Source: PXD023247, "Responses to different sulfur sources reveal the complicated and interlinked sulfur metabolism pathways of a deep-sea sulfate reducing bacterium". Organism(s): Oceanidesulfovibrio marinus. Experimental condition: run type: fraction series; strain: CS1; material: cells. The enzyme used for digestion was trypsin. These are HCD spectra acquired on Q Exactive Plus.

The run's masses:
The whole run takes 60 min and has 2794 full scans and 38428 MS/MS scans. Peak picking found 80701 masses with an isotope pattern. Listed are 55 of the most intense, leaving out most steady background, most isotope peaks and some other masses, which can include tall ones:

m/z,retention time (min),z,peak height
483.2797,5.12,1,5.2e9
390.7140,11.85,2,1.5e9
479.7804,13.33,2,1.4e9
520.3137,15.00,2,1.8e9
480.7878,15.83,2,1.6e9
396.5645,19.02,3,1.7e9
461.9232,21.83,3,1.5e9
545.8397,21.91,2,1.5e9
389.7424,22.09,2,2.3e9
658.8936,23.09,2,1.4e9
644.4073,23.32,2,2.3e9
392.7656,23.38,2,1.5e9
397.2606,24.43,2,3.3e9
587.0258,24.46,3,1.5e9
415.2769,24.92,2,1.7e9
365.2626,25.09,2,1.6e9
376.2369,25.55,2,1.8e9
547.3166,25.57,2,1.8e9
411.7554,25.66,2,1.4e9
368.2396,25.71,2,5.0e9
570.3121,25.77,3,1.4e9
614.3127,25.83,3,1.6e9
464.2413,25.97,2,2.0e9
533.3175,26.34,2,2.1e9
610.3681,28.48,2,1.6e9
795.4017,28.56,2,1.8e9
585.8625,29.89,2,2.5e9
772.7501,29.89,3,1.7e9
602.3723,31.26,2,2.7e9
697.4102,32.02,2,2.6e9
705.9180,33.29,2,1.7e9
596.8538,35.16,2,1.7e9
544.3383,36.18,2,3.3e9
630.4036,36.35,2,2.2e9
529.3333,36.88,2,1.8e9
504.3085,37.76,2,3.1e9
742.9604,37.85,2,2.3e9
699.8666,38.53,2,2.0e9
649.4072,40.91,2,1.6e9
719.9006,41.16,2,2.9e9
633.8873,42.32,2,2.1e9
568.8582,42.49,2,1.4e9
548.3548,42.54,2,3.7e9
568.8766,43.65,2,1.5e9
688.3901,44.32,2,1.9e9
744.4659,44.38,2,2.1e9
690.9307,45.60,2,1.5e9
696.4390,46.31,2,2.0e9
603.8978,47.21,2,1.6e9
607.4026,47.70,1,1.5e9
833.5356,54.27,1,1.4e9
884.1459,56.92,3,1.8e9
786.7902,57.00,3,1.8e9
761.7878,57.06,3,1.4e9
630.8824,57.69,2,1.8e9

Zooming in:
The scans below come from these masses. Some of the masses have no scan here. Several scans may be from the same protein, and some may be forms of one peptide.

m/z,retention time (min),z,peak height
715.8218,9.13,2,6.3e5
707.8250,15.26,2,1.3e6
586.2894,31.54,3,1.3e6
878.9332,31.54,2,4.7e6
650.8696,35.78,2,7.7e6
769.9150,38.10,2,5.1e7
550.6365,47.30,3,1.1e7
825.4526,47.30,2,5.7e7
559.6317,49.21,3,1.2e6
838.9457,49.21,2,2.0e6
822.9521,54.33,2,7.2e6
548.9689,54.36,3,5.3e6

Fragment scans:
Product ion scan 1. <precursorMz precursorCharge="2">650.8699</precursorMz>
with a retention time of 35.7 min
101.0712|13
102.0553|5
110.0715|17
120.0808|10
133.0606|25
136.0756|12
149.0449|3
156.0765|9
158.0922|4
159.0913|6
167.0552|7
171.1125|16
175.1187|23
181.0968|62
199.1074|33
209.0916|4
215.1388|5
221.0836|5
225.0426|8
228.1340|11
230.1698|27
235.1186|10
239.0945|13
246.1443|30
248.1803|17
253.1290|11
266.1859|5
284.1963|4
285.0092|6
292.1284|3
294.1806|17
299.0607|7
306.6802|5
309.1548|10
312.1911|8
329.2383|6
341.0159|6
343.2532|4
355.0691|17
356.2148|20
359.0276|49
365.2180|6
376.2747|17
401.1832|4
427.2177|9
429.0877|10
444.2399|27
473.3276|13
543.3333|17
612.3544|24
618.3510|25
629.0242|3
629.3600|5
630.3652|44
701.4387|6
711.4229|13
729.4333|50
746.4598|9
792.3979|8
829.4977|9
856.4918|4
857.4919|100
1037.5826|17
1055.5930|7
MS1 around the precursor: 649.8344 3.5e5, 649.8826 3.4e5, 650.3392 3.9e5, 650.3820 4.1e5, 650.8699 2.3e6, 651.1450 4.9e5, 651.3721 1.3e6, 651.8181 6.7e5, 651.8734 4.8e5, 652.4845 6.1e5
ID: (tmt)-VDVSVQPTIN
Reliability: almost certain
From: Hydrogenase (E8L03_07150, A0ABX6NDP6)
Annotated peaks:
m/z 133.0606: y1
m/z 246.1443: y2
m/z 444.2399: y4
m/z 329.2383: b1
m/z 543.3333: b3
m/z 630.3652: b4
m/z 729.4333: b5
m/z 857.4919: b6
m/z 1055.5930: b8
m/z 228.1340: y2-H2O
m/z 427.2177: y4-NH3
m/z 612.3544: b4-H2O
m/z 711.4229: b5-H2O
m/z 1037.5826: b8-H2O
m/z 701.4387: a5
m/z 829.4977: a6
m/z 294.1806: int(PTI-H2O)
m/z 312.1911: int(PTI)
m/z 101.0712: immonium Q
m/z 230.1698: cleaved tag

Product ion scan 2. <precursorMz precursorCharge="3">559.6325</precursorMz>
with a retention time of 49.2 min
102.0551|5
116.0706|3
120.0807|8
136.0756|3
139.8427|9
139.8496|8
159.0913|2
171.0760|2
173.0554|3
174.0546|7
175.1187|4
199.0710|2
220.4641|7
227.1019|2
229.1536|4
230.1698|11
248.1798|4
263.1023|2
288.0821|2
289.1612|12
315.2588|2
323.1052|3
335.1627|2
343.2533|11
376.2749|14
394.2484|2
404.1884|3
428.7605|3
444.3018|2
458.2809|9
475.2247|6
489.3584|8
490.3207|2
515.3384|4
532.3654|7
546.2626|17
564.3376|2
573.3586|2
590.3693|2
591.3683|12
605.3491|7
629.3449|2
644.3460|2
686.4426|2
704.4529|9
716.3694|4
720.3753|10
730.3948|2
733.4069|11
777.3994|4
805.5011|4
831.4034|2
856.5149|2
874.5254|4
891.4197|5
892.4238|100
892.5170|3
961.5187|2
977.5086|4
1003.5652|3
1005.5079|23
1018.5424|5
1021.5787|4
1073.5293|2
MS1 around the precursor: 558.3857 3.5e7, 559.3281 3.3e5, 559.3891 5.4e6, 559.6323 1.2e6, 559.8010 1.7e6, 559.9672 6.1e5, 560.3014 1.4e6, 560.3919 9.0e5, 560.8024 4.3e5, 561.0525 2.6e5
ID: (tmt)-LTAW(diox)LDGLAADNR
Reliability: highly likely
From: Hydrogenase (E8L03_07150, A0ABX6NDP6)
Annotated peaks:
m/z 175.1187: y1
m/z 289.1612: y2
m/z 404.1884: y3
m/z 475.2247: y4
m/z 546.2626: y5
m/z 716.3694: y7
m/z 343.2533: b1
m/z 444.3018: b2
m/z 515.3384: b3
m/z 733.4069: b4
m/z 961.5187: b6
m/z 1018.5424: b7
m/z 315.2588: a1
m/z 159.0913: immonium W
m/z 230.1698: cleaved tag

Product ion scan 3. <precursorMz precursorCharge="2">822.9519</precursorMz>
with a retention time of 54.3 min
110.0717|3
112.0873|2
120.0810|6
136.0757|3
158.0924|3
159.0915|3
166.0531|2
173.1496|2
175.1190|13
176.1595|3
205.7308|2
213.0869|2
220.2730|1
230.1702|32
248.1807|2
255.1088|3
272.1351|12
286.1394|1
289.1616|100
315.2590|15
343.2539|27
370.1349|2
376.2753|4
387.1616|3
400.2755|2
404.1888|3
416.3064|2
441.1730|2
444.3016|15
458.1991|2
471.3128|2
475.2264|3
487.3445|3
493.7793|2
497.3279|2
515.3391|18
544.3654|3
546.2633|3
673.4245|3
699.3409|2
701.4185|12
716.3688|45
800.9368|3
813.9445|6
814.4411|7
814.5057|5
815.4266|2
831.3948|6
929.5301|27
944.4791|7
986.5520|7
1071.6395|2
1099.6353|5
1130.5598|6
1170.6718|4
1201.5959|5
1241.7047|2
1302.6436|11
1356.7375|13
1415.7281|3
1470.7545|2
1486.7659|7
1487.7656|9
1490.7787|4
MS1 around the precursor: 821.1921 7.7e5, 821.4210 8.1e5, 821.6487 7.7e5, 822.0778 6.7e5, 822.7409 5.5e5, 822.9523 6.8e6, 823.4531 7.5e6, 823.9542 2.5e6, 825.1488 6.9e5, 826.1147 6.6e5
Relative to scan 2, this peptide measures about 31.99 Da lighter. Recurring here: that scan's b2, b3, y1, y2, y3, y4, y5 and y7. Moved by the same mass: that scan's b4 to 701.4185, b6 to 929.5301, b7 to 986.5520.
ID: (tmt)-LTAWLDGLAADNR
Reliability: almost certain
From: Hydrogenase (E8L03_07150, A0ABX6NDP6)
Annotated peaks:
m/z 175.1190: y1
m/z 289.1616: y2
m/z 404.1888: y3
m/z 475.2264: y4
m/z 546.2633: y5
m/z 716.3688: y7
m/z 831.3948: y8
m/z 944.4791: y9
m/z 1130.5598: y10
m/z 1201.5959: y11
m/z 1302.6436: y12
m/z 343.2539: b1
m/z 444.3016: b2
m/z 515.3391: b3
m/z 701.4185: b4
m/z 814.5057: b5
m/z 929.5301: b6
m/z 986.5520: b7
m/z 1099.6353: b8
m/z 1170.6718: b9
m/z 1241.7047: b10
m/z 1356.7375: b11
m/z 158.0924: y1-NH3
m/z 272.1351: y2-NH3
m/z 387.1616: y3-NH3
m/z 458.1991: y4-NH3
m/z 699.3409: y7-NH3
m/z 497.3279: b3-H2O
m/z 315.2590: a1
m/z 416.3064: a2
m/z 487.3445: a3
m/z 673.4245: a4
m/z 1071.6395: a8
m/z 813.9445: precursor-H2O^2+
m/z 814.4411: precursor-NH3^2+
m/z 286.1394: int(LDG)
m/z 112.0873: immonium R-NH3
m/z 159.0915: immonium W
m/z 230.1702: cleaved tag

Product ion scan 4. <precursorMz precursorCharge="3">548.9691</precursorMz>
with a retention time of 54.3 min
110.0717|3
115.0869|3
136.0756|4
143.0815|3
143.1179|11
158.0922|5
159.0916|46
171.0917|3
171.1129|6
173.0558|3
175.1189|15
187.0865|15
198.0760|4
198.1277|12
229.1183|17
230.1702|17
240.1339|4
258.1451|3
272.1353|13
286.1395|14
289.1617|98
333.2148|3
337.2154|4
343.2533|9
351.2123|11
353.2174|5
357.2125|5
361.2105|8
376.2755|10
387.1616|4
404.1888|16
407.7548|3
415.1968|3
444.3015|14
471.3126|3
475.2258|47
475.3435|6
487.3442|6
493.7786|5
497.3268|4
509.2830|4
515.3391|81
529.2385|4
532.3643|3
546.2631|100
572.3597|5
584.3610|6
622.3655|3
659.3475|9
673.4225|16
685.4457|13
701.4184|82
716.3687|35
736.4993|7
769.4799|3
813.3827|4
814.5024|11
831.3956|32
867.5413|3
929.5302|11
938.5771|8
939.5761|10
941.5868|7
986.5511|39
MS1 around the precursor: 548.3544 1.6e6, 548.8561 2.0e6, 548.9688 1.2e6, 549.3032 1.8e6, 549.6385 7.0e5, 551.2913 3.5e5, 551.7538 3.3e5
Same neutral mass as scan 3, at another charge and at about the same time. Recurring here: that scan's b7, y1, y2, y3, y4, y5, y7 and y8.
ID: (tmt)-LTAWLDGLAADNR
Reliability: almost certain
From: Hydrogenase (E8L03_07150, A0ABX6NDP6)
Annotated peaks:
m/z 175.1189: y1
m/z 289.1617: y2
m/z 404.1888: y3
m/z 475.2258: y4
m/z 546.2631: y5
m/z 659.3475: y6
m/z 716.3687: y7
m/z 831.3956: y8
m/z 343.2533: b1
m/z 444.3015: b2
m/z 515.3391: b3
m/z 701.4184: b4
m/z 814.5024: b5
m/z 929.5302: b6
m/z 986.5511: b7
m/z 158.0922: y1-NH3
m/z 272.1353: y2-NH3
m/z 387.1616: y3-NH3
m/z 529.2385: y5-NH3
m/z 813.3827: y8-H2O
m/z 497.3268: b3-H2O
m/z 487.3442: a3
m/z 673.4225: a4
m/z 115.0869: int(AA-CO)
m/z 143.0815: int(AA)
m/z 143.1179: int(GL-CO)
m/z 171.1129: int(GL)
m/z 173.0558: int(DG)
m/z 229.1183: int(LD)
m/z 286.1395: int(LDG)
m/z 415.1968: int(WLD)
m/z 159.0916: immonium W
m/z 230.1702: cleaved tag

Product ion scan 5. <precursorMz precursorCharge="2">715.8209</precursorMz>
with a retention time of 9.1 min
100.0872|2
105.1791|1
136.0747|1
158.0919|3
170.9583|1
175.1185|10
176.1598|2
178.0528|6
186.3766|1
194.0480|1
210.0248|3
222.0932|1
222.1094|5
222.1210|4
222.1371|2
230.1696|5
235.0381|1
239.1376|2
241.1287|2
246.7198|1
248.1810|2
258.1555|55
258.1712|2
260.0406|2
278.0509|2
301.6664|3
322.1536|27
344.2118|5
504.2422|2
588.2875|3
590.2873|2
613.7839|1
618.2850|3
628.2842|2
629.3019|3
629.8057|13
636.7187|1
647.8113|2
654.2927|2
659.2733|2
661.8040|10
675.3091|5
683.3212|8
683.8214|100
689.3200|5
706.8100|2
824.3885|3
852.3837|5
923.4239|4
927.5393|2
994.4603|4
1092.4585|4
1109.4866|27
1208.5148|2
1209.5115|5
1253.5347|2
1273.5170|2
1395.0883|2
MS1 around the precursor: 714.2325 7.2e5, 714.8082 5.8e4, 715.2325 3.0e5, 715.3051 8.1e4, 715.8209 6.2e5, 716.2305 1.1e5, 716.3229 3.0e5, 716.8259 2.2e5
ID: (tmt)-NC(cam)NAYAADM(ox)R
Reliability: almost certain
From: Universal stress protein (E8L03_20080, A0ABX6NN17)
Annotated peaks:
m/z 175.1185: y1
m/z 322.1536: y2
m/z 344.2118: b1
m/z 504.2422: b2
m/z 618.2850: b3
m/z 689.3200: b4
m/z 852.3837: b5
m/z 923.4239: b6
m/z 994.4603: b7
m/z 1109.4866: b8
m/z 158.0919: y1-NH3
m/z 258.1555: y2-CH4SO
m/z 1092.4585: b8-NH3
m/z 590.2873: a3
m/z 824.3885: a5
m/z 683.8214: precursor-CH4SO^2+
m/z 706.8100: precursor-H2O^2+
m/z 136.0747: immonium Y
m/z 230.1696: cleaved tag

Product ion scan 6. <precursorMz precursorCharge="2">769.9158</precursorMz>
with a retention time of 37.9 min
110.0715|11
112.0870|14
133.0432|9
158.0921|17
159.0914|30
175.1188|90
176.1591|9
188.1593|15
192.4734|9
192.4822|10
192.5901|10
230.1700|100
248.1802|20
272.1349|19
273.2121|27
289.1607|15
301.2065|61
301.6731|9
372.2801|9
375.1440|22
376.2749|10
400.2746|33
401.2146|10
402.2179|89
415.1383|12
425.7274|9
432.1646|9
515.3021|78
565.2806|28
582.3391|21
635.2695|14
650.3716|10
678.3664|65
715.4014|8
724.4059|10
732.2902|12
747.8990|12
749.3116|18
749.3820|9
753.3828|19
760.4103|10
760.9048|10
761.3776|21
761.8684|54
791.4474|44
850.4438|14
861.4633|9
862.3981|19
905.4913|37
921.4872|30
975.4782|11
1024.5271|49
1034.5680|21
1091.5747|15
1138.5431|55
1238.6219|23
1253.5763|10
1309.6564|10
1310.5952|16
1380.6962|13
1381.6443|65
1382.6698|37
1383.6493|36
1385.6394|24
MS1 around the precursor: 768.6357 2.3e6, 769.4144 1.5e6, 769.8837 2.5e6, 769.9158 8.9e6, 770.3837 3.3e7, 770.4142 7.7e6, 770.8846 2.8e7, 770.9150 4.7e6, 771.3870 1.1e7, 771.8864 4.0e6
ID: (tmt)-AVDYTAAIIGC(cam)R
Reliability: almost certain
From: Universal stress protein (E8L03_20080, A0ABX6NN17)
Annotated peaks:
m/z 175.1188: y1
m/z 760.4103: y7
m/z 861.4633: y8
m/z 1024.5271: y9
m/z 1238.6219: y11
m/z 301.2065: b1
m/z 400.2746: b2
m/z 515.3021: b3
m/z 678.3664: b4
m/z 850.4438: b6
m/z 921.4872: b7
m/z 1034.5680: b8
m/z 158.0921: y1-NH3
m/z 375.1440: y3-NH3
m/z 273.2121: a1
m/z 372.2801: a2
m/z 650.3716: a4
m/z 760.9048: precursor-H2O^2+
m/z 112.0870: immonium R-NH3
m/z 133.0432: immonium C(cam)
m/z 230.1700: cleaved tag
Probable co-eluting peptide: (tmt)-GDYIINWC(cam)NR/2 at m/z 770.38, with y2 289.1607, b2 402.2179, b3 565.2806, y4 635.2695, y5 749.3116, b5 791.4474, y6 862.3981, b6 905.4913, y7 975.4782, b7 1091.5747, y8 1138.5431, y9 1253.5763

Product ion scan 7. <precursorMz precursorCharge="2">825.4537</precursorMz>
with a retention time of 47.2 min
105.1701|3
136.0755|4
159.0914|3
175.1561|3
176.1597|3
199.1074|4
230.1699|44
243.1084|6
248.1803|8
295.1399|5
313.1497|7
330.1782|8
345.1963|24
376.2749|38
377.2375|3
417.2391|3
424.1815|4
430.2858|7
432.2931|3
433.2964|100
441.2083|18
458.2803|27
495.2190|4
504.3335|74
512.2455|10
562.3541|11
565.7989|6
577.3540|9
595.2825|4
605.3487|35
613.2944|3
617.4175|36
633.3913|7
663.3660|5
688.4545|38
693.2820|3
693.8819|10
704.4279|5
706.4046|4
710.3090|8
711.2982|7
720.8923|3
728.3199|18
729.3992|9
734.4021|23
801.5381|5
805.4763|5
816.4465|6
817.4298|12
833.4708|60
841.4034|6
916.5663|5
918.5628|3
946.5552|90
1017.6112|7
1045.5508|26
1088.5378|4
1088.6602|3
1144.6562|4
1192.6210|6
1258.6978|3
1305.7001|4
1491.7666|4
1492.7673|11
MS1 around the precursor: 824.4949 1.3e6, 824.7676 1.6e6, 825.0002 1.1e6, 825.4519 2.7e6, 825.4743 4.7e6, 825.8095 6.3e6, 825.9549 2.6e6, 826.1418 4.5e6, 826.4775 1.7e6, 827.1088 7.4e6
ID: (tmt)-DLFPDEAAWK(tmt)
Reliability: almost certain
From: Universal stress protein (E8L03_20080, A0ABX6NN17)
Annotated peaks:
m/z 376.2749: y1
m/z 562.3541: y2
m/z 633.3913: y3
m/z 704.4279: y4
m/z 833.4708: y5
m/z 417.2391: y5^2+
m/z 1045.5508: y7
m/z 1192.6210: y8
m/z 1305.7001: y9
m/z 345.1963: b1
m/z 458.2803: b2
m/z 605.3487: b3
m/z 817.4298: b5
m/z 1088.5378: b8
m/z 430.2858: a2
m/z 577.3540: a3
m/z 816.4465: precursor-H2O^2+
m/z 159.0914: immonium W
m/z 230.1699: cleaved tag
Probable co-eluting peptide: (tmt)-FTQGAVLPTNQATDIAIAGK(tmt)/3 at m/z 825.48, with y2 433.2964, y3 504.3335, y4 617.4175, b4 663.3660, y5 688.4545, b5 734.4021, y6 801.5381, y7 916.5663, b7 946.5552, y8 1017.6112, b9 1144.6562, b10 1258.6978

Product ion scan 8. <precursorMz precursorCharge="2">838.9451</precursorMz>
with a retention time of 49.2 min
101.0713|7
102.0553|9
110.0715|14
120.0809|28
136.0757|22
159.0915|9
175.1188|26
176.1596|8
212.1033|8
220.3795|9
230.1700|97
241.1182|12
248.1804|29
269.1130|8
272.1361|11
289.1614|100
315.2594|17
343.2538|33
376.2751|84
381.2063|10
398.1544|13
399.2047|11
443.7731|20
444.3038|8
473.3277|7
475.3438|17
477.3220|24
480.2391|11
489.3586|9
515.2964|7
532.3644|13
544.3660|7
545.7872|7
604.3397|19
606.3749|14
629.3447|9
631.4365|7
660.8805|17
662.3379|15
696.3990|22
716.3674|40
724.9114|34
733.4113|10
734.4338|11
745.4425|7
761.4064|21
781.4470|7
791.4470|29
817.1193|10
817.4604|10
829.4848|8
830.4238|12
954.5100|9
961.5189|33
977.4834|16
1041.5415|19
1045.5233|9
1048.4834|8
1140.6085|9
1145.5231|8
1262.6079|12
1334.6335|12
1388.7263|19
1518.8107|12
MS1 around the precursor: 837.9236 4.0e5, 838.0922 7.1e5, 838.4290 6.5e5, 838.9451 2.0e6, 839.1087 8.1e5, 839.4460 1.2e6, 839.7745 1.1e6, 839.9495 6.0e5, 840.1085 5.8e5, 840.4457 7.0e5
The same neutral mass as scan 2, in a different charge state and at about the same time. Recurring here: that scan's b1, b2, b4, b6, y1, y2 and y7.
ID: (tmt)-LTAW(diox)LDGLAADNR
Reliability: highly likely
From: Hydrogenase (E8L03_07150, A0ABX6NDP6)
Annotated peaks:
m/z 175.1188: y1
m/z 289.1614: y2
m/z 716.3674: y7
m/z 1334.6335: y12
m/z 343.2538: b1
m/z 444.3038: b2
m/z 733.4113: b4
m/z 961.5189: b6
m/z 1388.7263: b11
m/z 272.1361: y2-NH3
m/z 1145.5231: y10-NH3
m/z 315.2594: a1
m/z 830.4238: precursor-NH3^2+
m/z 159.0915: immonium W
m/z 230.1700: cleaved tag

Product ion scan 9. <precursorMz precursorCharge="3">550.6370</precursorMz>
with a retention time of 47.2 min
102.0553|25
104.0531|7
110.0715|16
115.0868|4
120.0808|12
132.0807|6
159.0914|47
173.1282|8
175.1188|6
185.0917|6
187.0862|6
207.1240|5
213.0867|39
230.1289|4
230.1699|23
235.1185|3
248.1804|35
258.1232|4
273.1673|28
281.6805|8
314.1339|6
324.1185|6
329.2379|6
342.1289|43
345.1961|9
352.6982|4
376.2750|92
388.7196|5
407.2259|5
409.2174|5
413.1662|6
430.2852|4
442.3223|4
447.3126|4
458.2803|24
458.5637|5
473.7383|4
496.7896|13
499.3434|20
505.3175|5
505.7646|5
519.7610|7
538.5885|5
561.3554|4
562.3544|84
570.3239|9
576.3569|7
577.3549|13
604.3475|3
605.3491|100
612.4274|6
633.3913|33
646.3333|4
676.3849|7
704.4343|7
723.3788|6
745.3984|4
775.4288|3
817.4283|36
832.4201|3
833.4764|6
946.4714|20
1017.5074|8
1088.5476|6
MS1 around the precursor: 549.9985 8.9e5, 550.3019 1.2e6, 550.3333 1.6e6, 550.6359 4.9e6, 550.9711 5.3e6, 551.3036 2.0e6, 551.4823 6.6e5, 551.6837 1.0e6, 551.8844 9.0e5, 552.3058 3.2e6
The same neutral mass as scan 7, in a different charge state and at about the same time. Recurring here: that scan's b3, b5, b8, y1, y2, y3, y4 and y5.
ID: (tmt)-DLFPDEAAWK(tmt)
Reliability: almost certain
From: Universal stress protein (E8L03_20080, A0ABX6NN17)
Annotated peaks:
m/z 376.2750: y1
m/z 562.3544: y2
m/z 281.6805: y2^2+
m/z 633.3913: y3
m/z 704.4343: y4
m/z 833.4764: y5
m/z 345.1961: b1
m/z 458.2803: b2
m/z 605.3491: b3
m/z 817.4283: b5
m/z 946.4714: b6
m/z 1017.5074: b7
m/z 1088.5476: b8
m/z 273.1673: y2-NH3^2+
m/z 430.2852: a2
m/z 577.3549: a3
m/z 185.0917: int(PD-CO)
m/z 213.0867: int(PD)
m/z 230.1289: int(AW-CO)
m/z 258.1232: int(AW)
m/z 324.1185: int(PDE-H2O)
m/z 342.1289: int(PDE)
m/z 413.1662: int(PDEA)
m/z 102.0553: immonium E
m/z 120.0808: immonium F
m/z 159.0914: immonium W
m/z 230.1699: cleaved tag

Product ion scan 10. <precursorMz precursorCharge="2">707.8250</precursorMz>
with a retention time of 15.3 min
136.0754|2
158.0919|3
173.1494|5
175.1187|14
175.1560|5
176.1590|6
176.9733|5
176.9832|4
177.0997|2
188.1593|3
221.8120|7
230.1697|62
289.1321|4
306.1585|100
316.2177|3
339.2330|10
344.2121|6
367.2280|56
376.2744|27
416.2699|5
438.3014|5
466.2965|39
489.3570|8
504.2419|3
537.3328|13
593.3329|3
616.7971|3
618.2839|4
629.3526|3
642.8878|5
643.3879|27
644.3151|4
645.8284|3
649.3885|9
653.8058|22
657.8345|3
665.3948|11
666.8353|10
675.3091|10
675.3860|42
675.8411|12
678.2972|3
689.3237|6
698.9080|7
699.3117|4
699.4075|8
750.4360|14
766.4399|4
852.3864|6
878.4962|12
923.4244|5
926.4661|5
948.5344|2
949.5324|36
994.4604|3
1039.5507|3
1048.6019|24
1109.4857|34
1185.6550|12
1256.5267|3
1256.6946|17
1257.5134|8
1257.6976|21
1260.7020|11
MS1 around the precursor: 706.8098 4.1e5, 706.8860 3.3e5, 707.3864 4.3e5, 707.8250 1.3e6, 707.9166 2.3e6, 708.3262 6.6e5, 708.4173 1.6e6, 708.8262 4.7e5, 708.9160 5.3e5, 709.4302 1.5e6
Compared with scan 5, the neutral mass is about 15.99 Da lighter. The peaks in common include that scan's b2, b3, b4, b5, b6, b7, b8 and y1. Moved by the same mass: that scan's y2 to 306.1585.
ID: (tmt)-NC(cam)NAYAADMR
Reliability: almost certain
From: Universal stress protein (E8L03_20080, A0ABX6NN17)
Annotated peaks:
m/z 175.1187: y1
m/z 306.1585: y2
m/z 344.2121: b1
m/z 504.2419: b2
m/z 618.2839: b3
m/z 689.3237: b4
m/z 852.3864: b5
m/z 923.4244: b6
m/z 994.4604: b7
m/z 1109.4857: b8
m/z 158.0919: y1-NH3
m/z 289.1321: y2-NH3
m/z 316.2177: a1
m/z 699.3117: precursor-NH3^2+
m/z 136.0754: immonium Y
m/z 230.1697: cleaved tag
Probable co-eluting peptide: (tmt)-HVAQTC(cam)IK(tmt)/2 at m/z 707.92, with y1 376.2744, b2 466.2965, y2 489.3570, b3 537.3328, y3 649.3885, b4 665.3948, y4 750.4360, b5 766.4399, y5 878.4962, b6 926.4661, y6 949.5324, b7 1039.5507, y7 1048.6019

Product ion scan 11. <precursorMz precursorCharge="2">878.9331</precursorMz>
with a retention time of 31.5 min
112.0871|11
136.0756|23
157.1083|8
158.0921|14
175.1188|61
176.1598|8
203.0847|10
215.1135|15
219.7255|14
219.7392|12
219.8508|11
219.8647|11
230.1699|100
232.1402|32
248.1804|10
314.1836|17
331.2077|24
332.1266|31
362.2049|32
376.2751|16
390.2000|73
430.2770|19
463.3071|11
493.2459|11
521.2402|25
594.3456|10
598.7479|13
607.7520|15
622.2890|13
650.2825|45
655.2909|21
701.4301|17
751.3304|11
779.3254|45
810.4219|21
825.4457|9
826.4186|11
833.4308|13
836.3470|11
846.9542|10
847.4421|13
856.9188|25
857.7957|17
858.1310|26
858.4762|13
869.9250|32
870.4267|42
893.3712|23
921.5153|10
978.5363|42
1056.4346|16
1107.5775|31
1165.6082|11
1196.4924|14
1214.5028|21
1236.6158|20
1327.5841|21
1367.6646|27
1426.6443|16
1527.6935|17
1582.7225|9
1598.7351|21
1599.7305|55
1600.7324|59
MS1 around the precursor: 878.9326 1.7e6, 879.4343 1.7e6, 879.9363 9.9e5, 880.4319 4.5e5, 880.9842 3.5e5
ID: (tmt)-C(cam)MEEGGYGTIVVGR
Reliability: almost certain
From: Universal stress protein (E8L03_20080, A0ABX6NN17)
Annotated peaks:
m/z 175.1188: y1
m/z 232.1402: y2
m/z 331.2077: y3
m/z 430.2770: y4
m/z 701.4301: y7
m/z 921.5153: y9
m/z 978.5363: y10
m/z 1107.5775: y11
m/z 1236.6158: y12
m/z 1367.6646: y13
m/z 390.2000: b1
m/z 521.2402: b2
m/z 650.2825: b3
m/z 779.3254: b4
m/z 836.3470: b5
m/z 893.3712: b6
m/z 1056.4346: b7
m/z 1214.5028: b9
m/z 1327.5841: b10
m/z 1426.6443: b11
m/z 157.1083: y1-H2O
m/z 158.0921: y1-NH3
m/z 215.1135: y2-NH3
m/z 314.1836: y3-NH3
m/z 1196.4924: b9-H2O
m/z 362.2049: a1
m/z 493.2459: a2
m/z 622.2890: a3
m/z 751.3304: a4
m/z 869.9250: precursor-H2O^2+
m/z 112.0871: immonium R-NH3
m/z 136.0756: immonium Y
m/z 230.1699: cleaved tag
m/z 870.4267: precursor-H2O^2+ isotope

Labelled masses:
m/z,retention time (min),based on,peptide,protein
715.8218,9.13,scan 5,(tmt)-NC(cam)NAYAADM(ox)R,Universal stress protein (A0ABX6NN17)
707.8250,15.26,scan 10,(tmt)-NC(cam)NAYAADMR,Universal stress protein (A0ABX6NN17)
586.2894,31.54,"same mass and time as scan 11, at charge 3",(tmt)-C(cam)MEEGGYGTIVVGR,Universal stress protein (A0ABX6NN17)
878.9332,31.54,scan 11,(tmt)-C(cam)MEEGGYGTIVVGR,Universal stress protein (A0ABX6NN17)
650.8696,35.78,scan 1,(tmt)-VDVSVQPTIN,Hydrogenase (A0ABX6NDP6)
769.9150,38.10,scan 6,(tmt)-AVDYTAAIIGC(cam)R,Universal stress protein (A0ABX6NN17)
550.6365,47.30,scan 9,(tmt)-DLFPDEAAWK(tmt),Universal stress protein (A0ABX6NN17)
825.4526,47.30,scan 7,(tmt)-DLFPDEAAWK(tmt),Universal stress protein (A0ABX6NN17)
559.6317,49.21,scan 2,(tmt)-LTAW(diox)LDGLAADNR,Hydrogenase (A0ABX6NDP6)
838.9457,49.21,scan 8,(tmt)-LTAW(diox)LDGLAADNR,Hydrogenase (A0ABX6NDP6)
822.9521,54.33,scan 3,(tmt)-LTAWLDGLAADNR,Hydrogenase (A0ABX6NDP6)
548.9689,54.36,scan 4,(tmt)-LTAWLDGLAADNR,Hydrogenase (A0ABX6NDP6)

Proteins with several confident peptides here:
- Scans 1, 2, 3, 4 and 8: 2 peptides of Hydrogenase (E8L03_07150, A0ABX6NDP6). These scans cover residues 11-23 and 83-92 of its 352 residues.
- Scans 5, 6, 7, 9, 10 and 11: 4 peptides of Universal stress protein (E8L03_20080, A0ABX6NN17). These scans cover residues 19-30, 47-56, 58-67 and 120-133 of its 164 residues.